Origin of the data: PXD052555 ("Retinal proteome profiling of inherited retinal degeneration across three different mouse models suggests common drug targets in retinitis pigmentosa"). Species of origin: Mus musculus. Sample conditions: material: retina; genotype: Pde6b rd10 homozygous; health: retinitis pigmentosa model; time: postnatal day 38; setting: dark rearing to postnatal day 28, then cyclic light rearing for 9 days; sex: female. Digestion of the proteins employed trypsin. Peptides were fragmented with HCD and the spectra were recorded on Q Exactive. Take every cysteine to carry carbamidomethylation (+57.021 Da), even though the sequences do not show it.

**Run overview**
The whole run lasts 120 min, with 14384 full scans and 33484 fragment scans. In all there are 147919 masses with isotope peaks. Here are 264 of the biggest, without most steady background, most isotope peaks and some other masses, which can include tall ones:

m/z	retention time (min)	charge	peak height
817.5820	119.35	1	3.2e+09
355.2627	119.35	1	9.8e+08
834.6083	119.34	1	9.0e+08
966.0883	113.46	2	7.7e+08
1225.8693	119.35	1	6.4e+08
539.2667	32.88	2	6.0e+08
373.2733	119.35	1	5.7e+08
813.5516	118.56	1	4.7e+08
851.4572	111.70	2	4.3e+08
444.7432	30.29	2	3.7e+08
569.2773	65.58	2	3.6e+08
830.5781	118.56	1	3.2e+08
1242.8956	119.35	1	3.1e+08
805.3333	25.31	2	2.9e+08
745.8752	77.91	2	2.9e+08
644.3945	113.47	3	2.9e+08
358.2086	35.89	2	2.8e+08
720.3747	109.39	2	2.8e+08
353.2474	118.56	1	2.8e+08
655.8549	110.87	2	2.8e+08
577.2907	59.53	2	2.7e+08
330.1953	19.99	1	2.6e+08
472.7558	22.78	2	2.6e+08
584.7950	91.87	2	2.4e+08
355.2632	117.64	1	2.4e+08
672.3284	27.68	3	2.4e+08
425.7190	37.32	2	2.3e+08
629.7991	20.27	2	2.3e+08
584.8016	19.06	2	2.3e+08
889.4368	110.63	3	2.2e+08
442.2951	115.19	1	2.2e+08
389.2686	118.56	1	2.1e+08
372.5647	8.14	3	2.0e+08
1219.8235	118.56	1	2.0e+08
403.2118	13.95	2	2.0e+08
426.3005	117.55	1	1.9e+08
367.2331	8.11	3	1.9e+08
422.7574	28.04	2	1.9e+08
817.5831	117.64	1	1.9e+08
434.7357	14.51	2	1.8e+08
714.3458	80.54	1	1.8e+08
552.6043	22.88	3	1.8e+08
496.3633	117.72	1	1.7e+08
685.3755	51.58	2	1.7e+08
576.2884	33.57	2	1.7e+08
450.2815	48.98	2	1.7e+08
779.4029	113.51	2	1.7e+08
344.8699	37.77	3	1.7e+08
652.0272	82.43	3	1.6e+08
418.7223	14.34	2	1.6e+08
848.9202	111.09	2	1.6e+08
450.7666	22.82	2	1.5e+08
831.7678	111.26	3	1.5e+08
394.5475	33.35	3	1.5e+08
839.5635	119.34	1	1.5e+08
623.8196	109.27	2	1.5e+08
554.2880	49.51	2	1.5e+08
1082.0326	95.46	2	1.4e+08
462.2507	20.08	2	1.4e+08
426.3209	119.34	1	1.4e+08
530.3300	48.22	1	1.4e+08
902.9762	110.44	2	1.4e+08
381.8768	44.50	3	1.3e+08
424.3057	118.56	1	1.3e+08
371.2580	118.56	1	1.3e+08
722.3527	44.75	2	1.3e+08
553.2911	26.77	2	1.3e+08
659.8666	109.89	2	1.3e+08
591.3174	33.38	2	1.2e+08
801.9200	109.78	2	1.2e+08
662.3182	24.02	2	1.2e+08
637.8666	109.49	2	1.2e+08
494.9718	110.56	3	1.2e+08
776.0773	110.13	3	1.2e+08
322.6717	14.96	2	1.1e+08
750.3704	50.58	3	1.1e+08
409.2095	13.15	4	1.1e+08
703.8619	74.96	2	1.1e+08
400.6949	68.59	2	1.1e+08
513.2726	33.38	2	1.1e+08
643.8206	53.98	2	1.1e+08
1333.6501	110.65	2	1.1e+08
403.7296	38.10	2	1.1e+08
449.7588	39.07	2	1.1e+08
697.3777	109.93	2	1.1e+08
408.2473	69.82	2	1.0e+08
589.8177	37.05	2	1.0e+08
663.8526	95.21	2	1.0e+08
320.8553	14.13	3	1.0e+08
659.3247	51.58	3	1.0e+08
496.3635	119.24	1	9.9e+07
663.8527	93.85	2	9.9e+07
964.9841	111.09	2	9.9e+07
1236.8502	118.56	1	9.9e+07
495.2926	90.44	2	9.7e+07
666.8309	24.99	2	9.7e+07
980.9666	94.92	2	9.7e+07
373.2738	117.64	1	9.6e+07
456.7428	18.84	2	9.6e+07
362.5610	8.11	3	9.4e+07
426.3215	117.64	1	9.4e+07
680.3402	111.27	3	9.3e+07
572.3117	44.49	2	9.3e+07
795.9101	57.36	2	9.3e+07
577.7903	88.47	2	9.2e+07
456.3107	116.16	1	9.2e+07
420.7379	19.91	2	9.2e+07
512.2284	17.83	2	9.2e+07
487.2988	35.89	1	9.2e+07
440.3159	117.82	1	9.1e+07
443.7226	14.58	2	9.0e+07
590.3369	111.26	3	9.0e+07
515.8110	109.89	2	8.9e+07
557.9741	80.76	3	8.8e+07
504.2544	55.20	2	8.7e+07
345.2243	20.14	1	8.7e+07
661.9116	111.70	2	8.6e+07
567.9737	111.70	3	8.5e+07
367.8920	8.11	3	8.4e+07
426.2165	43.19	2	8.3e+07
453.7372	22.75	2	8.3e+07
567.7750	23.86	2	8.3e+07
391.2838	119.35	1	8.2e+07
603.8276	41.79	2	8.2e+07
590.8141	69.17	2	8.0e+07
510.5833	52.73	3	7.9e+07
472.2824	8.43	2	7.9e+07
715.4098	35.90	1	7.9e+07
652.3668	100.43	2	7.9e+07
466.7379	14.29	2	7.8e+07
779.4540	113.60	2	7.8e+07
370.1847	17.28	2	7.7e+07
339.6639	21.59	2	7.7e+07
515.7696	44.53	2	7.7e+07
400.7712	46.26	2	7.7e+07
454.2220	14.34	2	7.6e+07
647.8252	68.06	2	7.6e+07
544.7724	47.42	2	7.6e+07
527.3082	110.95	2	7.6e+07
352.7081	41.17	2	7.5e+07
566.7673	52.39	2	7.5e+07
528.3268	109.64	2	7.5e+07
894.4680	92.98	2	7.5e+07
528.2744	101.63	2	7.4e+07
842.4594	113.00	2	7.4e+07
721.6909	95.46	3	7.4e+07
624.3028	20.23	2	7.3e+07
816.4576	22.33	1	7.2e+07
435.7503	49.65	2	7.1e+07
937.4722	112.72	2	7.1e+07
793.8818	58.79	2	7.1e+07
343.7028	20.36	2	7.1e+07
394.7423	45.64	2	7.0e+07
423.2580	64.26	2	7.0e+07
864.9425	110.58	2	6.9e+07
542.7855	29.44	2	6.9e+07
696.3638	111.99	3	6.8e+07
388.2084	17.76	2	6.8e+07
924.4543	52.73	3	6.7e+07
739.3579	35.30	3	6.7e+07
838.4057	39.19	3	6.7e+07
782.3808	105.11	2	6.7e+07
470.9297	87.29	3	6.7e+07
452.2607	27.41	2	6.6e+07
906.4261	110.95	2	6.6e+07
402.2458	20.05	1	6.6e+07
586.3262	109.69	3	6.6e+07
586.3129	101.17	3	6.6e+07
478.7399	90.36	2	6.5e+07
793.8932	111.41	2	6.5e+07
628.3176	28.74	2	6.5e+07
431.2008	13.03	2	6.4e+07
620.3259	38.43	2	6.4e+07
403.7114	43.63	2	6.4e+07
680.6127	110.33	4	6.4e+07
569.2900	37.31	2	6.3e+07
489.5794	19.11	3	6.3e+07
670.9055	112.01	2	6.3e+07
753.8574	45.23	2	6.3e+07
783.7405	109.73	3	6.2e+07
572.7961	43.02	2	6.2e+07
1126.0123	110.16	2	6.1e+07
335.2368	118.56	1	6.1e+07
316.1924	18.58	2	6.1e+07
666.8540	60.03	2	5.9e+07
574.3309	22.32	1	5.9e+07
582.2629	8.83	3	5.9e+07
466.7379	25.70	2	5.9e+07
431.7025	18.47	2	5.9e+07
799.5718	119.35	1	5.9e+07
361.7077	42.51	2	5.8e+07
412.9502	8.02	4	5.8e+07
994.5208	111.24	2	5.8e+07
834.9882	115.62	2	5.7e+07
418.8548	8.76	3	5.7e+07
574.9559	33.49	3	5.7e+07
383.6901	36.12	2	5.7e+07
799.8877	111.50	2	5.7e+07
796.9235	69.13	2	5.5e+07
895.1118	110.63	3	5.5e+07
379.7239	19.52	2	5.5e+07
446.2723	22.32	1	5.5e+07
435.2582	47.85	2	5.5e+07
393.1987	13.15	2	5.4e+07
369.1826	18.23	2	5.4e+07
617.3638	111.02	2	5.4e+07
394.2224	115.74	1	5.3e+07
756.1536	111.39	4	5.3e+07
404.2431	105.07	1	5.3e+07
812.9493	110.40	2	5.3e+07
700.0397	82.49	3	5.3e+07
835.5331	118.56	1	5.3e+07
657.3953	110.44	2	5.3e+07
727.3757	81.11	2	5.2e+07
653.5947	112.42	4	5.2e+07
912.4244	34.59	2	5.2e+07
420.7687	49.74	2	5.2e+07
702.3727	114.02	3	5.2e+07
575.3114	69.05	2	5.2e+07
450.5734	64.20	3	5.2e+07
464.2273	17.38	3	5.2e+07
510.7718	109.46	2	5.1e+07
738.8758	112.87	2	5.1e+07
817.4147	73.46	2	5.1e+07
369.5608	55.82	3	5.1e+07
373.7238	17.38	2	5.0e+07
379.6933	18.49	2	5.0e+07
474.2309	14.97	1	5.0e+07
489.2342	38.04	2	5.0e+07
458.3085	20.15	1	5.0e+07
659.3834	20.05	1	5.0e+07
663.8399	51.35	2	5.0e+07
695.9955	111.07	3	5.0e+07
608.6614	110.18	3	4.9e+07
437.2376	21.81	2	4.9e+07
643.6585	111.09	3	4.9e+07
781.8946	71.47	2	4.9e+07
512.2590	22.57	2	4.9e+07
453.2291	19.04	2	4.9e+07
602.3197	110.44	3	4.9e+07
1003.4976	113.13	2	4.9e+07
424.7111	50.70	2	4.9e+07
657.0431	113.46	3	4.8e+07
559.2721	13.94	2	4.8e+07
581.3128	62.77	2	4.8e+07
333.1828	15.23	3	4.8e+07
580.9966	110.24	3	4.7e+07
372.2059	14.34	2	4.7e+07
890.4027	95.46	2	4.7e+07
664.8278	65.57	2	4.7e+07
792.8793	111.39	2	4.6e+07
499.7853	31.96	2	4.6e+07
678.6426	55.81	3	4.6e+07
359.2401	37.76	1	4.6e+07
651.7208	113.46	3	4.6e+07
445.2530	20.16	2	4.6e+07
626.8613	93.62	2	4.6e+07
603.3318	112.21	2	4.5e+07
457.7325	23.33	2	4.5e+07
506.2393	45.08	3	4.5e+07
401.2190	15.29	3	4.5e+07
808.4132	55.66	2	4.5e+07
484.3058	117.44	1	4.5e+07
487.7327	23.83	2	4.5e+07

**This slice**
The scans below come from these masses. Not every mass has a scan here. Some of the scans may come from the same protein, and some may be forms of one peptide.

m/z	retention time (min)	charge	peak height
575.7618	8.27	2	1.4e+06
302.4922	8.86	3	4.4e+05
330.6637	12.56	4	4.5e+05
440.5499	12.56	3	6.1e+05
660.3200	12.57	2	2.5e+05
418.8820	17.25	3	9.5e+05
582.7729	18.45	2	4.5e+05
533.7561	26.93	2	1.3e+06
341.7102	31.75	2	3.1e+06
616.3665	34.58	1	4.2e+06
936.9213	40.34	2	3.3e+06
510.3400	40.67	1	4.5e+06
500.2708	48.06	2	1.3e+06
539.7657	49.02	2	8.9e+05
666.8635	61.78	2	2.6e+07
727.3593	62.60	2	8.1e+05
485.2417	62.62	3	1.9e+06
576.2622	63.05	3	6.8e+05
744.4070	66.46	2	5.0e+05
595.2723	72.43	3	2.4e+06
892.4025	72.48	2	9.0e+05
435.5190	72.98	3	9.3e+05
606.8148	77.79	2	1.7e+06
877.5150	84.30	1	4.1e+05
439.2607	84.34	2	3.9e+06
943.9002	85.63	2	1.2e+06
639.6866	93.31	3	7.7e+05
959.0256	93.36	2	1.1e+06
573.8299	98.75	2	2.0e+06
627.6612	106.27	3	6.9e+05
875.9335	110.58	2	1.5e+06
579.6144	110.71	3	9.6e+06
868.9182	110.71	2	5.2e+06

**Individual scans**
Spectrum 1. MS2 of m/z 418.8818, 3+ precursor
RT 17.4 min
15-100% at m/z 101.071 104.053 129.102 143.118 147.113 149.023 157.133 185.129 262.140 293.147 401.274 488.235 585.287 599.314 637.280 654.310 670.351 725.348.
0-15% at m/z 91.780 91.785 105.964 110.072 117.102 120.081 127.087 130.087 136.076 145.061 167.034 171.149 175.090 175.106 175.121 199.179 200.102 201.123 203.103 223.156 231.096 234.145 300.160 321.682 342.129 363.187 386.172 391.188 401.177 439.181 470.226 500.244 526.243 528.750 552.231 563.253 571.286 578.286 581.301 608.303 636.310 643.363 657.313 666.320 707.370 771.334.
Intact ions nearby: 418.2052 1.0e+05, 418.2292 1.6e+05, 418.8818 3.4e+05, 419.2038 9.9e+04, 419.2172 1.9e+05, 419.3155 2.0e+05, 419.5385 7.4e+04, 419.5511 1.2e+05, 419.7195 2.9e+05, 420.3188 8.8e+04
Potential peptides:
1. VVREDAPPEDK	99%
From: Phosphatidate cytidylyltransferase 2 (Cds2, Q99L43)
Identified fragments:
129.102  y1-H2O
130.087  y1-NH3
147.113  y1
171.149  a2
262.140  y2
293.147  y5²⁺
300.160  b5²⁺
342.129  internal-PED
401.177  internal-RED
439.181  internal-PPED
470.226  y4-H2O
488.235  y4
500.244  internal-VRED
528.750  y9²⁺
578.286  y10²⁺
581.301  b5-H2O
585.287  y5
599.314  b5
670.351  b6

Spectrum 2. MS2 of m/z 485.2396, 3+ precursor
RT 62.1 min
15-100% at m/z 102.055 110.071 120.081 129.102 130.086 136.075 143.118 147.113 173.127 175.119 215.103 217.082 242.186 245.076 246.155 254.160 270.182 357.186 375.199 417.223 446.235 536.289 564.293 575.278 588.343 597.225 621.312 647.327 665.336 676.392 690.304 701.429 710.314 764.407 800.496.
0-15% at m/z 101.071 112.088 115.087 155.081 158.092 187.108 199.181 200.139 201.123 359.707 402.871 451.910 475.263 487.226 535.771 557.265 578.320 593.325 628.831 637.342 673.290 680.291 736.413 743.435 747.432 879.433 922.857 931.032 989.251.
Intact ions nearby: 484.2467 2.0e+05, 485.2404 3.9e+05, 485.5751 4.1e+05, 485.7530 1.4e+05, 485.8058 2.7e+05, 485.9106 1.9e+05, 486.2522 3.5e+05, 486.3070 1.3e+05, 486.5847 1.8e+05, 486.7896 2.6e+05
Potential peptides:
1. RPYFTVDEAEAR	99%
From: Nectin-1 (Nectin1, Q9JKF6)
Identified fragments:
102.055  immonium E
112.088  immonium R-NH3
120.081  immonium F
136.075  immonium Y
158.092  y1-NH3
173.127  internal-TV-CO
175.119  y1
187.108  internal-VD-CO
201.123  internal-TV
215.103  internal-VD
217.082  internal-DE-CO
245.076  internal-DE
246.155  y2
254.160  b2
357.186  y3-H2O
375.199  y3
417.223  b3
446.235  y4
557.265  y5-H2O
564.293  b4
575.278  y5
637.342  a5
647.327  b5-H2O
665.336  b5
690.304  y6
736.413  a6
764.407  b6
879.433  b7

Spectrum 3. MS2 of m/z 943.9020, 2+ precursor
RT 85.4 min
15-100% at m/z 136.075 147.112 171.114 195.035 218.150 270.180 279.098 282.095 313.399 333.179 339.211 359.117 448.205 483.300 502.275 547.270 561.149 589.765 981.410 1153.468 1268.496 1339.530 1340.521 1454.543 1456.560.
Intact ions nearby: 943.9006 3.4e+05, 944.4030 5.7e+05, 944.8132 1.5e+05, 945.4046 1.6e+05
Potential peptides:
1. LGVYDADGDGDFDVDDAK	99%
From: Aspartyl/asparaginyl beta-hydroxylase (Asph, Q8BSY0)
Identified fragments:
136.075  immonium Y
147.112  y1
171.114  b2
218.150  y2
270.180  b3
279.098  internal-YD
333.179  y3
359.117  internal-DADG
448.205  y4
547.270  y5
981.410  y9
1153.468  y11
1268.496  y12
1339.530  y13
1340.521  b13
1454.543  y14

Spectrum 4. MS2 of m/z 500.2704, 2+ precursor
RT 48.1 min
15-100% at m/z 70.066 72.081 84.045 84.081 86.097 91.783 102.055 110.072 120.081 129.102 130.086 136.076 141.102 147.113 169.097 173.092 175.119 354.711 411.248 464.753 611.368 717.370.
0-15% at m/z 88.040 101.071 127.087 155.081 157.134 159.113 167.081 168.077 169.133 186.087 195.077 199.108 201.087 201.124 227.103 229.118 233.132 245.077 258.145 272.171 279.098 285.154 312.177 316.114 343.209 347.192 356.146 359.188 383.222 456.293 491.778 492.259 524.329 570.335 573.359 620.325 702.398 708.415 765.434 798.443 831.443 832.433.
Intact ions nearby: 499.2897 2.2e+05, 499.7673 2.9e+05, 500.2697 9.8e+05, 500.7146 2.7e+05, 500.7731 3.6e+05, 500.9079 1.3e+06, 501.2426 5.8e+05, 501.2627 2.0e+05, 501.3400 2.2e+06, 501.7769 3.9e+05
Potential peptides:
1. APEEILAEK	99%
From: Carboxylesterase 1C (Ces1c, P23953) (or a close relative)
Identified fragments:
70.066  immonium P
84.045  immonium E-H2O
84.081  immonium K-NH3
86.097  immonium L/I
102.055  immonium E
129.102  y1-H2O
130.086  y1-NH3
141.102  a2
147.113  y1
169.097  b2
258.145  y2-H2O
347.192  y3
356.146  internal-PEE
464.753  y8²⁺
573.359  y5
702.398  y6
831.443  y7
Apparently also in the isolation window: QEYDEAGPSIVHR, charge 3, m/z 500.91; its peaks: y1 175.119, y2 312.177, y3 411.248, y4 524.329, y6 708.415, y7 765.434

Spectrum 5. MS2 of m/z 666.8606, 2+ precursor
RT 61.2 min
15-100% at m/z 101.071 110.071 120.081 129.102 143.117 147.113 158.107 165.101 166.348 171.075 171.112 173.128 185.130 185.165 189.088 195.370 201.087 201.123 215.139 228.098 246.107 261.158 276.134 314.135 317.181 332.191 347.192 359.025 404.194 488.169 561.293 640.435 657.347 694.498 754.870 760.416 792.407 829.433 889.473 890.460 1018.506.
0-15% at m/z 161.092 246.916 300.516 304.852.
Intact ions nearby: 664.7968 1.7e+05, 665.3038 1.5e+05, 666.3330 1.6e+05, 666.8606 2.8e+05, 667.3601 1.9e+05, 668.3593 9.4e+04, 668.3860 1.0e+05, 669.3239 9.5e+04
Potential peptides: not identified

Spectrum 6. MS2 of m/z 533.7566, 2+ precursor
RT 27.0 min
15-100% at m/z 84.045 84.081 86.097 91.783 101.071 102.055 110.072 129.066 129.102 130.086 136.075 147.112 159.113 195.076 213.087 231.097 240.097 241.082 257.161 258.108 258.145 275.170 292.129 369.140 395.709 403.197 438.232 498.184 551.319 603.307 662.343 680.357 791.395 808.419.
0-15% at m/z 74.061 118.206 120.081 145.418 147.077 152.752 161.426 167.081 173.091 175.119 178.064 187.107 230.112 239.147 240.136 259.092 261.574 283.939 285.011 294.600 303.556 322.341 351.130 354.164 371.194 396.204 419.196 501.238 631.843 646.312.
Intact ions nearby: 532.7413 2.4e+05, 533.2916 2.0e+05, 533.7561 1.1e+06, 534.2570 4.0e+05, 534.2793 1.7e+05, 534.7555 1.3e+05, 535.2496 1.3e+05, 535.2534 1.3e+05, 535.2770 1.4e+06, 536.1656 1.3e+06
Potential peptides:
1. EEQELYQK	99%
From: Unconventional myosin-VI (Myo6, Q64331)
Identified fragments:
84.045  immonium E-H2O
84.081  immonium K-NH3
86.097  immonium L/I
101.071  immonium Q
102.055  a1
129.102  y1-H2O
130.086  y1-NH3
136.075  immonium Y
147.112  y1
230.112  internal-EQ-CO
231.097  a2
240.097  internal-EQ-H2O
241.082  b2-H2O
257.161  y2-H2O
258.108  internal-EQ
258.145  y2-NH3
259.092  b2
275.170  y2
292.129  internal-YQ
369.140  b3-H2O
371.194  internal-QEL
395.709  y6-H2O²⁺
396.204  y6-NH3²⁺
438.232  y3
498.184  b4-H2O
551.319  y4
662.343  y5-H2O
680.357  y5
791.395  y6-NH3
808.419  y6

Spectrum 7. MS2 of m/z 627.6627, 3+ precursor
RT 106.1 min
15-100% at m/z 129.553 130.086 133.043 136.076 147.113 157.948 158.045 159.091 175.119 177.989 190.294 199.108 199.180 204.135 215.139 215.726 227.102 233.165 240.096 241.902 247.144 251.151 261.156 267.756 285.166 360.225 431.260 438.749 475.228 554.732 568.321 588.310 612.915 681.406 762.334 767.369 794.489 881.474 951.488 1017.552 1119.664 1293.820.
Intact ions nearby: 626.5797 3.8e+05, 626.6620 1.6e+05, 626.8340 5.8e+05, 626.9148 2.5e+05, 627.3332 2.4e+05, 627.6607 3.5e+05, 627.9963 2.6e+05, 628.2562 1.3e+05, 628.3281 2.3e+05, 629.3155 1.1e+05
Potential peptides:
1. KWDTCAPEVILHAVGGK	99%
From: 3'(2'),5'-bisphosphate nucleotidase 1 (Bpnt1, Q9Z0S1)
Identified fragments:
130.086  y1-NH3
133.043  immonium C(cam)
147.113  y1
159.091  immonium W
204.135  y2
261.156  y3
360.225  y4
431.260  y5
568.321  y6
681.406  y7
794.489  y8
1119.664  y11

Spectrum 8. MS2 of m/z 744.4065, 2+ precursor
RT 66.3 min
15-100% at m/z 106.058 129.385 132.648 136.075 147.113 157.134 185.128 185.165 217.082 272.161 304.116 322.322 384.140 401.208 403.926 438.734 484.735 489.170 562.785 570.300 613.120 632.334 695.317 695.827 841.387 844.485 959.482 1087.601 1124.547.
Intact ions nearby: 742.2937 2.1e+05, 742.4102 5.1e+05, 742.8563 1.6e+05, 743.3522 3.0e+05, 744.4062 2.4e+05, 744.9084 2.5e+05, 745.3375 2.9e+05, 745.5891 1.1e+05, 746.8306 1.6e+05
Potential peptides:
1. AISESGVVINTNVGK	90%
From: Carboxylesterase 1C (Ces1c, P23953)
Identified fragments:
147.113  y1
157.134  a2
185.128  b2
217.082  internal-SE
272.161  b3
304.116  internal-SES
401.208  b4
632.334  y6
844.485  y8
1087.601  y11

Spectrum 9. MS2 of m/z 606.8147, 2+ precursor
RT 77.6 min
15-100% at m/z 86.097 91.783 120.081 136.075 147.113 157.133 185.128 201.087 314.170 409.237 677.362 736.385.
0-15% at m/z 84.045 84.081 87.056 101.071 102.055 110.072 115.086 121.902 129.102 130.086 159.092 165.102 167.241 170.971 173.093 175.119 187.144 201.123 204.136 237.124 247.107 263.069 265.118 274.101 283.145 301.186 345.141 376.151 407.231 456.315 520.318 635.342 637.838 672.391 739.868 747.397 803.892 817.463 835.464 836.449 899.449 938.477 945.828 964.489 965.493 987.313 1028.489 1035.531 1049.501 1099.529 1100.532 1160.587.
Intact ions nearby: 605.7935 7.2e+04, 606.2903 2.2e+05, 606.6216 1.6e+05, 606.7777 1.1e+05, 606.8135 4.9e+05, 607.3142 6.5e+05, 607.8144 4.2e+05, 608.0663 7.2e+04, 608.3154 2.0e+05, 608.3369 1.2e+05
Potential peptides:
1. LAEYTDLM(ox)LK	99%
From: Calbindin (Calb1, P12658)
Identified fragments:
84.045  immonium E-H2O
84.081  immonium K-NH3
86.097  immonium L/I
102.055  immonium E
129.102  y1-H2O
130.086  y1-NH3
136.075  immonium Y
147.113  y1
157.133  a2
173.093  internal-AE-CO
185.128  b2
201.087  internal-AE
237.124  internal-YT-CO
247.107  internal-YT-H2O
265.118  internal-YT
314.170  b3
376.151  internal-DLM(ox)
407.231  y3
456.315  y4-CH4SO
520.318  y4
635.342  y5
672.391  y6-CH4SO
736.385  y6
899.449  y7
1028.489  y8
1035.531  y9-CH4SO
1099.529  y9
1100.532  y9 M+1

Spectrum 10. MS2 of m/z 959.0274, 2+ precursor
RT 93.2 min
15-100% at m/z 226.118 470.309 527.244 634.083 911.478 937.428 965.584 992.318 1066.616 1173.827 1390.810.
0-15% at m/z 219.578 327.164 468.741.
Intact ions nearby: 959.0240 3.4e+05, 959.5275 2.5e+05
Potential peptides:
1. PQTEAPQVTGPIEVPVVR	90%
From: Cysteine-rich protein 2 (Crip2, Q9DCT8)
Identified fragments:
226.118  b2
327.164  b3
470.309  y4
527.244  b5
965.584  y9
1066.616  y10
1390.810  y13

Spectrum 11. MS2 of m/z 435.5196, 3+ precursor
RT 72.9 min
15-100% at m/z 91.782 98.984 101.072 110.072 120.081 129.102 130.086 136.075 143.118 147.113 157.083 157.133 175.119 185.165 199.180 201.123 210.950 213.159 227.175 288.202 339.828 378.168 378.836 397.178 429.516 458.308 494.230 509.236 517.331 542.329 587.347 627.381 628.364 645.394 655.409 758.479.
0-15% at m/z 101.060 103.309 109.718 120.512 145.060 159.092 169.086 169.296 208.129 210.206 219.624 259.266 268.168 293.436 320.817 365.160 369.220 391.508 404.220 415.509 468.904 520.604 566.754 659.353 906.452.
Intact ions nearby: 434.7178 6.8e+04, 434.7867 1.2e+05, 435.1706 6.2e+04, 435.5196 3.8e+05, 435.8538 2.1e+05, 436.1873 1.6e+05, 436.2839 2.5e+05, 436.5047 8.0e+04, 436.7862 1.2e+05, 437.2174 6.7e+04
Potential peptides: unassigned

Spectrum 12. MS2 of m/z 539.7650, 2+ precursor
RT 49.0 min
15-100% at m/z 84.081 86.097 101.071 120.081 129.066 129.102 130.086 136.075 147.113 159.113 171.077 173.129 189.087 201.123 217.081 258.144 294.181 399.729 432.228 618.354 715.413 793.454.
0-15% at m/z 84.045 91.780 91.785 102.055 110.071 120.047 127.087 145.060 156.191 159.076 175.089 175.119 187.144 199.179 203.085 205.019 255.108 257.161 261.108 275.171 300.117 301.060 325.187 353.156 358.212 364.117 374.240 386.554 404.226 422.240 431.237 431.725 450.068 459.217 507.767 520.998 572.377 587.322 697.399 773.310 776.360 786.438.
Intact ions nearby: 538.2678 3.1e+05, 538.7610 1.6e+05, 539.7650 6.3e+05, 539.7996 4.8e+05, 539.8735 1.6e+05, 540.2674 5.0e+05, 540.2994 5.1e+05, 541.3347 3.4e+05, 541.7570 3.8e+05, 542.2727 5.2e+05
Potential peptides:
1. SEM(ox)PPVQFK	99%
From: Rap1 GTPase-GDP dissociation stimulator 1 (Rap1gds1, E9Q912)
Identified fragments:
84.045  immonium E-H2O
84.081  immonium K-NH3
101.071  immonium Q
102.055  immonium E
120.081  immonium F
129.102  y1-H2O
130.086  y1-NH3
147.113  y1
189.087  a2
217.081  b2
294.181  y2
300.117  b3-CH4SO
325.187  internal-PVQ
358.212  y6²⁺
364.117  b3
399.729  y7-CH4SO²⁺
404.226  y3-H2O
422.240  y3
431.725  y7²⁺
507.767  parent-CH4SO²⁺
618.354  y5
715.413  y6

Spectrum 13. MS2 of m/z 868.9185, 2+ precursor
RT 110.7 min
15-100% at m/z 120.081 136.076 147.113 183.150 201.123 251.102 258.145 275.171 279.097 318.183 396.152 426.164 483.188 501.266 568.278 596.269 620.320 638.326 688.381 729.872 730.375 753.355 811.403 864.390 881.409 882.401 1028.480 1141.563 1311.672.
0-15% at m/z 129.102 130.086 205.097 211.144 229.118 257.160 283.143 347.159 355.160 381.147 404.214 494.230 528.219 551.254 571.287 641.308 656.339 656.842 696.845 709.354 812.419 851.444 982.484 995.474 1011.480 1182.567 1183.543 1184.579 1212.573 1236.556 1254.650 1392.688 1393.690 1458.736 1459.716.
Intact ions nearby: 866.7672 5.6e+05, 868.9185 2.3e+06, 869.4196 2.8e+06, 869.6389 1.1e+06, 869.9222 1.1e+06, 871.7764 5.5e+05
Potential peptides:
1. DYFGLLFQDHPEQK	99%
From: Band 4.1-like protein 2 (Epb41l2, O70318)
Identified fragments:
120.081  immonium F
129.102  y1-H2O
130.086  y1-NH3
136.076  immonium Y
147.113  y1
205.097  internal-FG
251.102  a2
257.160  y2-H2O
258.145  y2-NH3
275.171  y2
279.097  b2
318.183  internal-FGL
355.160  internal-PEQ
404.214  y3
426.164  b3
483.188  b4
501.266  y4
528.219  internal-FQDH
568.278  a5
571.287  y9²⁺
596.269  b5
620.320  y5-H2O
638.326  y5
656.339  y11²⁺
656.842  y11²⁺ M+1
709.354  b6
729.872  y12²⁺
730.375  y12²⁺ M+1
753.355  y6
811.403  y13²⁺
864.390  y7-NH3
881.409  y7
1028.480  y8
1141.563  y9
1236.556  b10
1254.650  y10
1311.672  y11
1458.736  y12

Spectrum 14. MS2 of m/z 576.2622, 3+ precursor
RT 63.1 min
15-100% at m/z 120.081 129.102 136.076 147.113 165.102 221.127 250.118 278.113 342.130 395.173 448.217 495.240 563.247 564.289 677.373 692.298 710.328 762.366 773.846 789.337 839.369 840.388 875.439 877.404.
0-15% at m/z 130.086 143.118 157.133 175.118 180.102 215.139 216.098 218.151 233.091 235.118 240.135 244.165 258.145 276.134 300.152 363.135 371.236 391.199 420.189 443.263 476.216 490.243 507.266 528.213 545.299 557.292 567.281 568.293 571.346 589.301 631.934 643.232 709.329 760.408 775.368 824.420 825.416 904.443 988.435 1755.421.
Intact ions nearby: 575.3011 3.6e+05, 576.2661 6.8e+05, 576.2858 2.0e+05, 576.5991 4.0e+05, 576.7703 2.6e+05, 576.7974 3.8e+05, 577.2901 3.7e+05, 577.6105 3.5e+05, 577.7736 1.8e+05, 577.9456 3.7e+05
Potential peptides:
1. PHLM(ox)SQEVPEDWDK	99%
From: Protein disulfide-isomerase (P4hb, P09103)
Identified fragments:
129.102  y1-H2O
130.086  y1-NH3
147.113  y1
216.098  y3-NH3²⁺
235.118  b2
342.130  internal-PED
363.135  internal-M(ox)SQ
395.173  y6²⁺
420.189  b7²⁺
448.217  y3
476.216  internal-LM(ox)SQ
495.240  b4
563.247  y4
643.232  internal-PEDWD
692.298  y5
710.328  b6
775.368  b7-CH4SO
789.337  y6
839.369  b7

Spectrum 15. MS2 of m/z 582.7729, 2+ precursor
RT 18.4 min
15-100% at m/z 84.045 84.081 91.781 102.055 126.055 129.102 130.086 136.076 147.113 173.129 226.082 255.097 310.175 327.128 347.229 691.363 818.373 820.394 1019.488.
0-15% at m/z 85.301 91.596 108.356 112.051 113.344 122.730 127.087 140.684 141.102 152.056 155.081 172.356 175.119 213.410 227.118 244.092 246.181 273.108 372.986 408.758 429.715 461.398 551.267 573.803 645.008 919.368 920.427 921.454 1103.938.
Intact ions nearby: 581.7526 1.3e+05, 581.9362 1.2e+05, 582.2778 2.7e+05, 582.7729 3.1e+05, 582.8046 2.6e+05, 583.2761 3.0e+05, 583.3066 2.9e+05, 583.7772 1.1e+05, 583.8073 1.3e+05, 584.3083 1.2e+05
Potential peptides:
1. ENTEENTSLK	99%
From: A-kinase anchor protein SPHKAP (Sphkap, Q6NSW3)
Identified fragments:
84.045  immonium E-H2O
84.081  immonium K-NH3
102.055  a1
129.102  y1-H2O
130.086  y1-NH3
147.113  y1
226.082  b2-H2O
244.092  b2
327.128  b3-H2O
347.229  y3
691.363  y6
820.394  y7
921.454  y8

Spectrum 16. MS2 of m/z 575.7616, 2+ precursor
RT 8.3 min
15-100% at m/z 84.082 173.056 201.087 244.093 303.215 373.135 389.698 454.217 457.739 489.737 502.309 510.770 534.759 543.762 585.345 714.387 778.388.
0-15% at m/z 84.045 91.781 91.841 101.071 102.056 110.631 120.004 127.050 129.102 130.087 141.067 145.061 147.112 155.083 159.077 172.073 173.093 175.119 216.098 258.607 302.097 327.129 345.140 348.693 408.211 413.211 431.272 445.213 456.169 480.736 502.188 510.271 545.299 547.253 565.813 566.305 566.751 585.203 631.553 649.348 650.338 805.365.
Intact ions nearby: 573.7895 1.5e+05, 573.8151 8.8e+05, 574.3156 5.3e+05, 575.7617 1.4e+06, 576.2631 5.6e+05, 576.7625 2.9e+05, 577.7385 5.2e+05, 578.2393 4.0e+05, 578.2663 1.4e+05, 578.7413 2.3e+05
Potential peptides:
1. GDAEEM(ox)AQRK	99%
From: Band 4.1-like protein 2 (Epb41l2, O70318)
Identified fragments:
84.045  immonium E-H2O
84.082  immonium K-NH3
101.071  immonium Q
102.056  immonium E
129.102  y1-H2O
130.087  y1-NH3
145.061  a2
147.112  y1
173.056  b2
216.098  a3
244.093  b3
303.215  y2
345.140  a4
373.135  b4
389.698  y6²⁺
431.272  y3
445.213  y7-H2O²⁺
454.217  y7²⁺
457.739  y8-CH4SO²⁺
480.736  y8-H2O²⁺
489.737  y8²⁺
502.309  y4
543.762  parent-CH4SO²⁺
547.253  y9²⁺
566.751  parent-H2O²⁺
585.345  y5-CH4SO
649.348  y5
714.387  y6-CH4SO
778.388  y6

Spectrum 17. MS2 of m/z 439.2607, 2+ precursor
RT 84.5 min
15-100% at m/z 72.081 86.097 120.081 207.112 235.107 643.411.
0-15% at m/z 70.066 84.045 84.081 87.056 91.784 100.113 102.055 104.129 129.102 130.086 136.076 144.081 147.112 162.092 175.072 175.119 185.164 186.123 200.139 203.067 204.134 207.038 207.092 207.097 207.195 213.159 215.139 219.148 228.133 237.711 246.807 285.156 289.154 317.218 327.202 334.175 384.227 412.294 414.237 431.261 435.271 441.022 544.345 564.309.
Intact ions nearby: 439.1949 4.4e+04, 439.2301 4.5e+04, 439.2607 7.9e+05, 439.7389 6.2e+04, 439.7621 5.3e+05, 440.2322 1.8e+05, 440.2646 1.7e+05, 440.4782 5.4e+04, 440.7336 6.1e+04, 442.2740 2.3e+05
Potential peptides:
1. SFVLNLGK	99%
From: Galectin-1 (Lgals1, P16045)
Identified fragments:
72.081  immonium V
84.081  immonium K-NH3
86.097  immonium L/I
87.056  immonium N
120.081  immonium F
129.102  y1-H2O
130.086  y1-NH3
147.112  y1
185.164  internal-VL-CO
186.123  y2-H2O
200.139  internal-LN-CO
204.134  y2
207.112  a2
213.159  internal-VL
228.133  internal-LN
235.107  b2
285.156  internal-NLG
317.218  y3
327.202  internal-VLN
334.175  b3
414.237  y4-NH3
431.261  y4
544.345  y5
643.411  y6

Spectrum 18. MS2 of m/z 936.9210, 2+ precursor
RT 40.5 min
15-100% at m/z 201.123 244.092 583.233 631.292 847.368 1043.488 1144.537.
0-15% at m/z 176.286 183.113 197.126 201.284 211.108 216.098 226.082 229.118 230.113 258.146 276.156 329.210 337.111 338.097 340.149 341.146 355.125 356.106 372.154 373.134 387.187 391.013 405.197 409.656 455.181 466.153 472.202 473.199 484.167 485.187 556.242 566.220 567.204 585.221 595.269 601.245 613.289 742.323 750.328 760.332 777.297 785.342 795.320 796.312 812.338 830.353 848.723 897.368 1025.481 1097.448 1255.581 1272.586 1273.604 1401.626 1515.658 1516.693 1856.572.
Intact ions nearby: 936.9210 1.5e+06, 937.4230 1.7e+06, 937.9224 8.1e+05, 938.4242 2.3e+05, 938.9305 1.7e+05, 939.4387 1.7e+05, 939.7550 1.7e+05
Potential peptides:
1. EVENEQTPVSEPEEEK	99%
From: Band 4.1-like protein 2 (Epb41l2, O70318)
Identified fragments:
201.123  a2
211.108  b2-H2O
216.098  internal-EN-CO
226.082  internal-EN-H2O
229.118  b2
230.113  internal-QT
244.092  internal-EN
258.146  y2-H2O
276.156  y2
340.149  b3-H2O
355.125  internal-ENE-H2O
373.134  internal-ENE
387.187  y3-H2O
405.197  y3
455.181  b4-NH3
472.202  b4
473.199  internal-NEQT
485.187  internal-EPEE
583.233  b5-H2O
601.245  b5
613.289  y5-H2O
631.292  y5
742.323  y6-H2O
760.332  y6
812.338  b7-H2O
830.353  b7
847.368  y7
1025.481  y9-H2O
1043.488  y9
1144.537  y10
1255.581  y11-NH3
1272.586  y11
1401.626  y12
1515.658  y13

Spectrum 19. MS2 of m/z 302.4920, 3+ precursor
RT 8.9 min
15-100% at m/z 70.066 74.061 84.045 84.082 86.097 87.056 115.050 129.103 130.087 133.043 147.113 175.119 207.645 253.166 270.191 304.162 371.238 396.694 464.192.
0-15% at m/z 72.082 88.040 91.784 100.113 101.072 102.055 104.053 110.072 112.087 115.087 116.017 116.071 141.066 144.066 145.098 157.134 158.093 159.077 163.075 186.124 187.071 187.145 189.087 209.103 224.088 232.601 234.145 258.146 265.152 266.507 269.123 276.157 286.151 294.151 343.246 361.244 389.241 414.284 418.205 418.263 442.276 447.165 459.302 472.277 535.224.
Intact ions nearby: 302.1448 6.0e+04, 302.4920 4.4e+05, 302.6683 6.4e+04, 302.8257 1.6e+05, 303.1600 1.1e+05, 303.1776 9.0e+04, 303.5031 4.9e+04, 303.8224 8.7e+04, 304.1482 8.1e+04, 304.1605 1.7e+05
Potential peptides:
1. LRTACER	99%
From: Heat shock cognate 71 kDa protein (Hspa8, P63017) (or a close relative)
Identified fragments:
74.061  immonium T
84.045  immonium E-H2O
86.097  immonium L/I
102.055  immonium E
112.087  immonium R-NH3
133.043  immonium C(cam)
158.093  y1-NH3
175.119  y1
186.124  b3²⁺
224.088  y3-NH3²⁺
232.601  y3²⁺
253.166  b2-NH3
270.191  b2
286.151  y2-H2O
304.162  y2
343.246  a3
371.238  b3
396.694  y6²⁺
414.284  a4
442.276  b4
447.165  y3-NH3
464.192  y3
535.224  y4

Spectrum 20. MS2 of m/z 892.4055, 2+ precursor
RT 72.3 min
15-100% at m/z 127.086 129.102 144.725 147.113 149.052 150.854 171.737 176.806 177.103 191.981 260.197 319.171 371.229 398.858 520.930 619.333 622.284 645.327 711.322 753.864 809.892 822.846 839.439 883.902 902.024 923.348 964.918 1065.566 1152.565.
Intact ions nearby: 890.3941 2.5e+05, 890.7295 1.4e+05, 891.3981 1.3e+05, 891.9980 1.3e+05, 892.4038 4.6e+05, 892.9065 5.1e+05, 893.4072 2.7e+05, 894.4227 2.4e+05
Potential peptides:
1. YDTDHSGFIETEELK	99%
From: Calbindin (Calb1, P12658)
Identified fragments:
129.102  y1-H2O
147.113  y1
260.197  y2
371.229  y3-H2O
619.333  y5
645.327  y11²⁺
883.902  parent-NH3²⁺
923.348  b8
1065.566  y9
1152.565  y10

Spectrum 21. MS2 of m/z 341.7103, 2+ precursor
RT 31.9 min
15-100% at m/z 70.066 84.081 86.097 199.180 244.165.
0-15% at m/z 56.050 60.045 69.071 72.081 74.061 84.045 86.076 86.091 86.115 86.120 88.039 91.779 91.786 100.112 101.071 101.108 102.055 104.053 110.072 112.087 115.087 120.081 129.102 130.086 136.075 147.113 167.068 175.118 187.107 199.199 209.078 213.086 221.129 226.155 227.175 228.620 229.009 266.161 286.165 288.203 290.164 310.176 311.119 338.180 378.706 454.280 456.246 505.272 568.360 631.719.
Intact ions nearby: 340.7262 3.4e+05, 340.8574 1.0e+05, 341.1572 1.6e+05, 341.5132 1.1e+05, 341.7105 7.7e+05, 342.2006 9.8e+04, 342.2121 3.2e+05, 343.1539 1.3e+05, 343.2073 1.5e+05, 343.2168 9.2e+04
Potential peptides: none found

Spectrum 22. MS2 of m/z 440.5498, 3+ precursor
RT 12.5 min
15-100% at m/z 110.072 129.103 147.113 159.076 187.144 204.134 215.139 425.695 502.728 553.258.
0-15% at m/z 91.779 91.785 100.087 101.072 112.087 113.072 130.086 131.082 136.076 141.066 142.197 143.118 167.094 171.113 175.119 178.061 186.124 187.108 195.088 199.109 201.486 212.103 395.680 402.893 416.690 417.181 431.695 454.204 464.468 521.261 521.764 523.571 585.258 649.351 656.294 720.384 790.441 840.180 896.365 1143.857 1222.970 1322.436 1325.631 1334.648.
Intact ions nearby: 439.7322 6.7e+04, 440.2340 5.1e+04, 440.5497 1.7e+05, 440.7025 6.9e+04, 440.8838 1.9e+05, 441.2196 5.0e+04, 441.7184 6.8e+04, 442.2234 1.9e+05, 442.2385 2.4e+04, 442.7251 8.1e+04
Potential peptides:
1. TLTPGGHAEHDGK	99%
From: Cysteine-rich protein 2 (Crip2, Q9DCT8)
Identified fragments:
110.072  immonium H
129.103  y1-H2O
130.086  y1-NH3
147.113  y1
167.094  internal-GH-CO
171.113  internal-TP-CO
186.124  y2-H2O
187.108  y2-NH3
187.144  a2
195.088  internal-GH
199.109  internal-TP
204.134  y2
212.103  internal-PGG
215.139  b2
416.690  y8-H2O²⁺
417.181  y8-NH3²⁺
425.695  y8²⁺
454.204  y9²⁺
502.728  y10²⁺
553.258  y11²⁺
585.258  y5
656.294  y6

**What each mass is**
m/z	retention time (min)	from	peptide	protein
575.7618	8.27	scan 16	GDAEEM(ox)AQRK	Epb41l2
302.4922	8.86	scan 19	LRTACER	Hspa8 (or a close relative)
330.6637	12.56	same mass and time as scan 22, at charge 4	TLTPGGHAEHDGK	Crip2
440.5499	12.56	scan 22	TLTPGGHAEHDGK	Crip2
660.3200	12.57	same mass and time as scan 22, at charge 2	TLTPGGHAEHDGK	Crip2
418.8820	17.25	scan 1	VVREDAPPEDK	Cds2
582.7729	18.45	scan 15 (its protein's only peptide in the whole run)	ENTEENTSLK	Sphkap (rests on one peptide)
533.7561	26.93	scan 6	EEQELYQK	Myo6
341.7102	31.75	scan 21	unlabelled	-
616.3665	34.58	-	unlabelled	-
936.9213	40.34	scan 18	EVENEQTPVSEPEEEK	Epb41l2
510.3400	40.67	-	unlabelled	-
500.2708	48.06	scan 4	APEEILAEK	Ces1c (or a close relative)
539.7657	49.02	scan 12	SEM(ox)PPVQFK	Rap1gds1
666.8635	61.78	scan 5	unlabelled	-
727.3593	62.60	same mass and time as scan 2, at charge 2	RPYFTVDEAEAR	Nectin1
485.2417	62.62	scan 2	RPYFTVDEAEAR	Nectin1
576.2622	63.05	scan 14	PHLM(ox)SQEVPEDWDK	P4hb
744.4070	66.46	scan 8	AISESGVVINTNVGK	Ces1c
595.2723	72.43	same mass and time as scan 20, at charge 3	YDTDHSGFIETEELK	Calb1
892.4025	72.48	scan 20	YDTDHSGFIETEELK	Calb1
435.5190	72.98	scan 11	unlabelled	-
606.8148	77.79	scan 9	LAEYTDLM(ox)LK	Calb1
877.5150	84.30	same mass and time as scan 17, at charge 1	SFVLNLGK	Lgals1
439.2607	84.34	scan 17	SFVLNLGK	Lgals1
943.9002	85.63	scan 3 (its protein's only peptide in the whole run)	LGVYDADGDGDFDVDDAK	Asph (rests on one peptide)
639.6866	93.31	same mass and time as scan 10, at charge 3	PQTEAPQVTGPIEVPVVR	Crip2
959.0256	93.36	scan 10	PQTEAPQVTGPIEVPVVR	Crip2
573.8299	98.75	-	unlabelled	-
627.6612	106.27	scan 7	KWDTCAPEVILHAVGGK	Bpnt1
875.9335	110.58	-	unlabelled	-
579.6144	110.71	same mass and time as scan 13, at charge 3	DYFGLLFQDHPEQK	Epb41l2
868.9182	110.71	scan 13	DYFGLLFQDHPEQK	Epb41l2

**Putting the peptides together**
- Scans 4 and 8: 2 peptides of Carboxylesterase 1C (Ces1c, P23953). These scans cover residues 243-257 and 319-327 of its 554 residues. 1 of the peptides could also come from a close relative.
- Scans 9 and 20: 2 peptides of Calbindin (Calb1, P12658). These scans cover residues 110-124 and 143-152 of its 261 residues.
- Scans 10 and 22: 2 peptides of Cysteine-rich protein 2 (Crip2, Q9DCT8). These scans cover residues 38-50 and 80-97 of its 208 residues.
- Scans 13, 16 and 18: 3 peptides of Band 4.1-like protein 2 (Epb41l2, O70318). These scans cover residues 29-44, 126-135 and 250-263 of its 988 residues.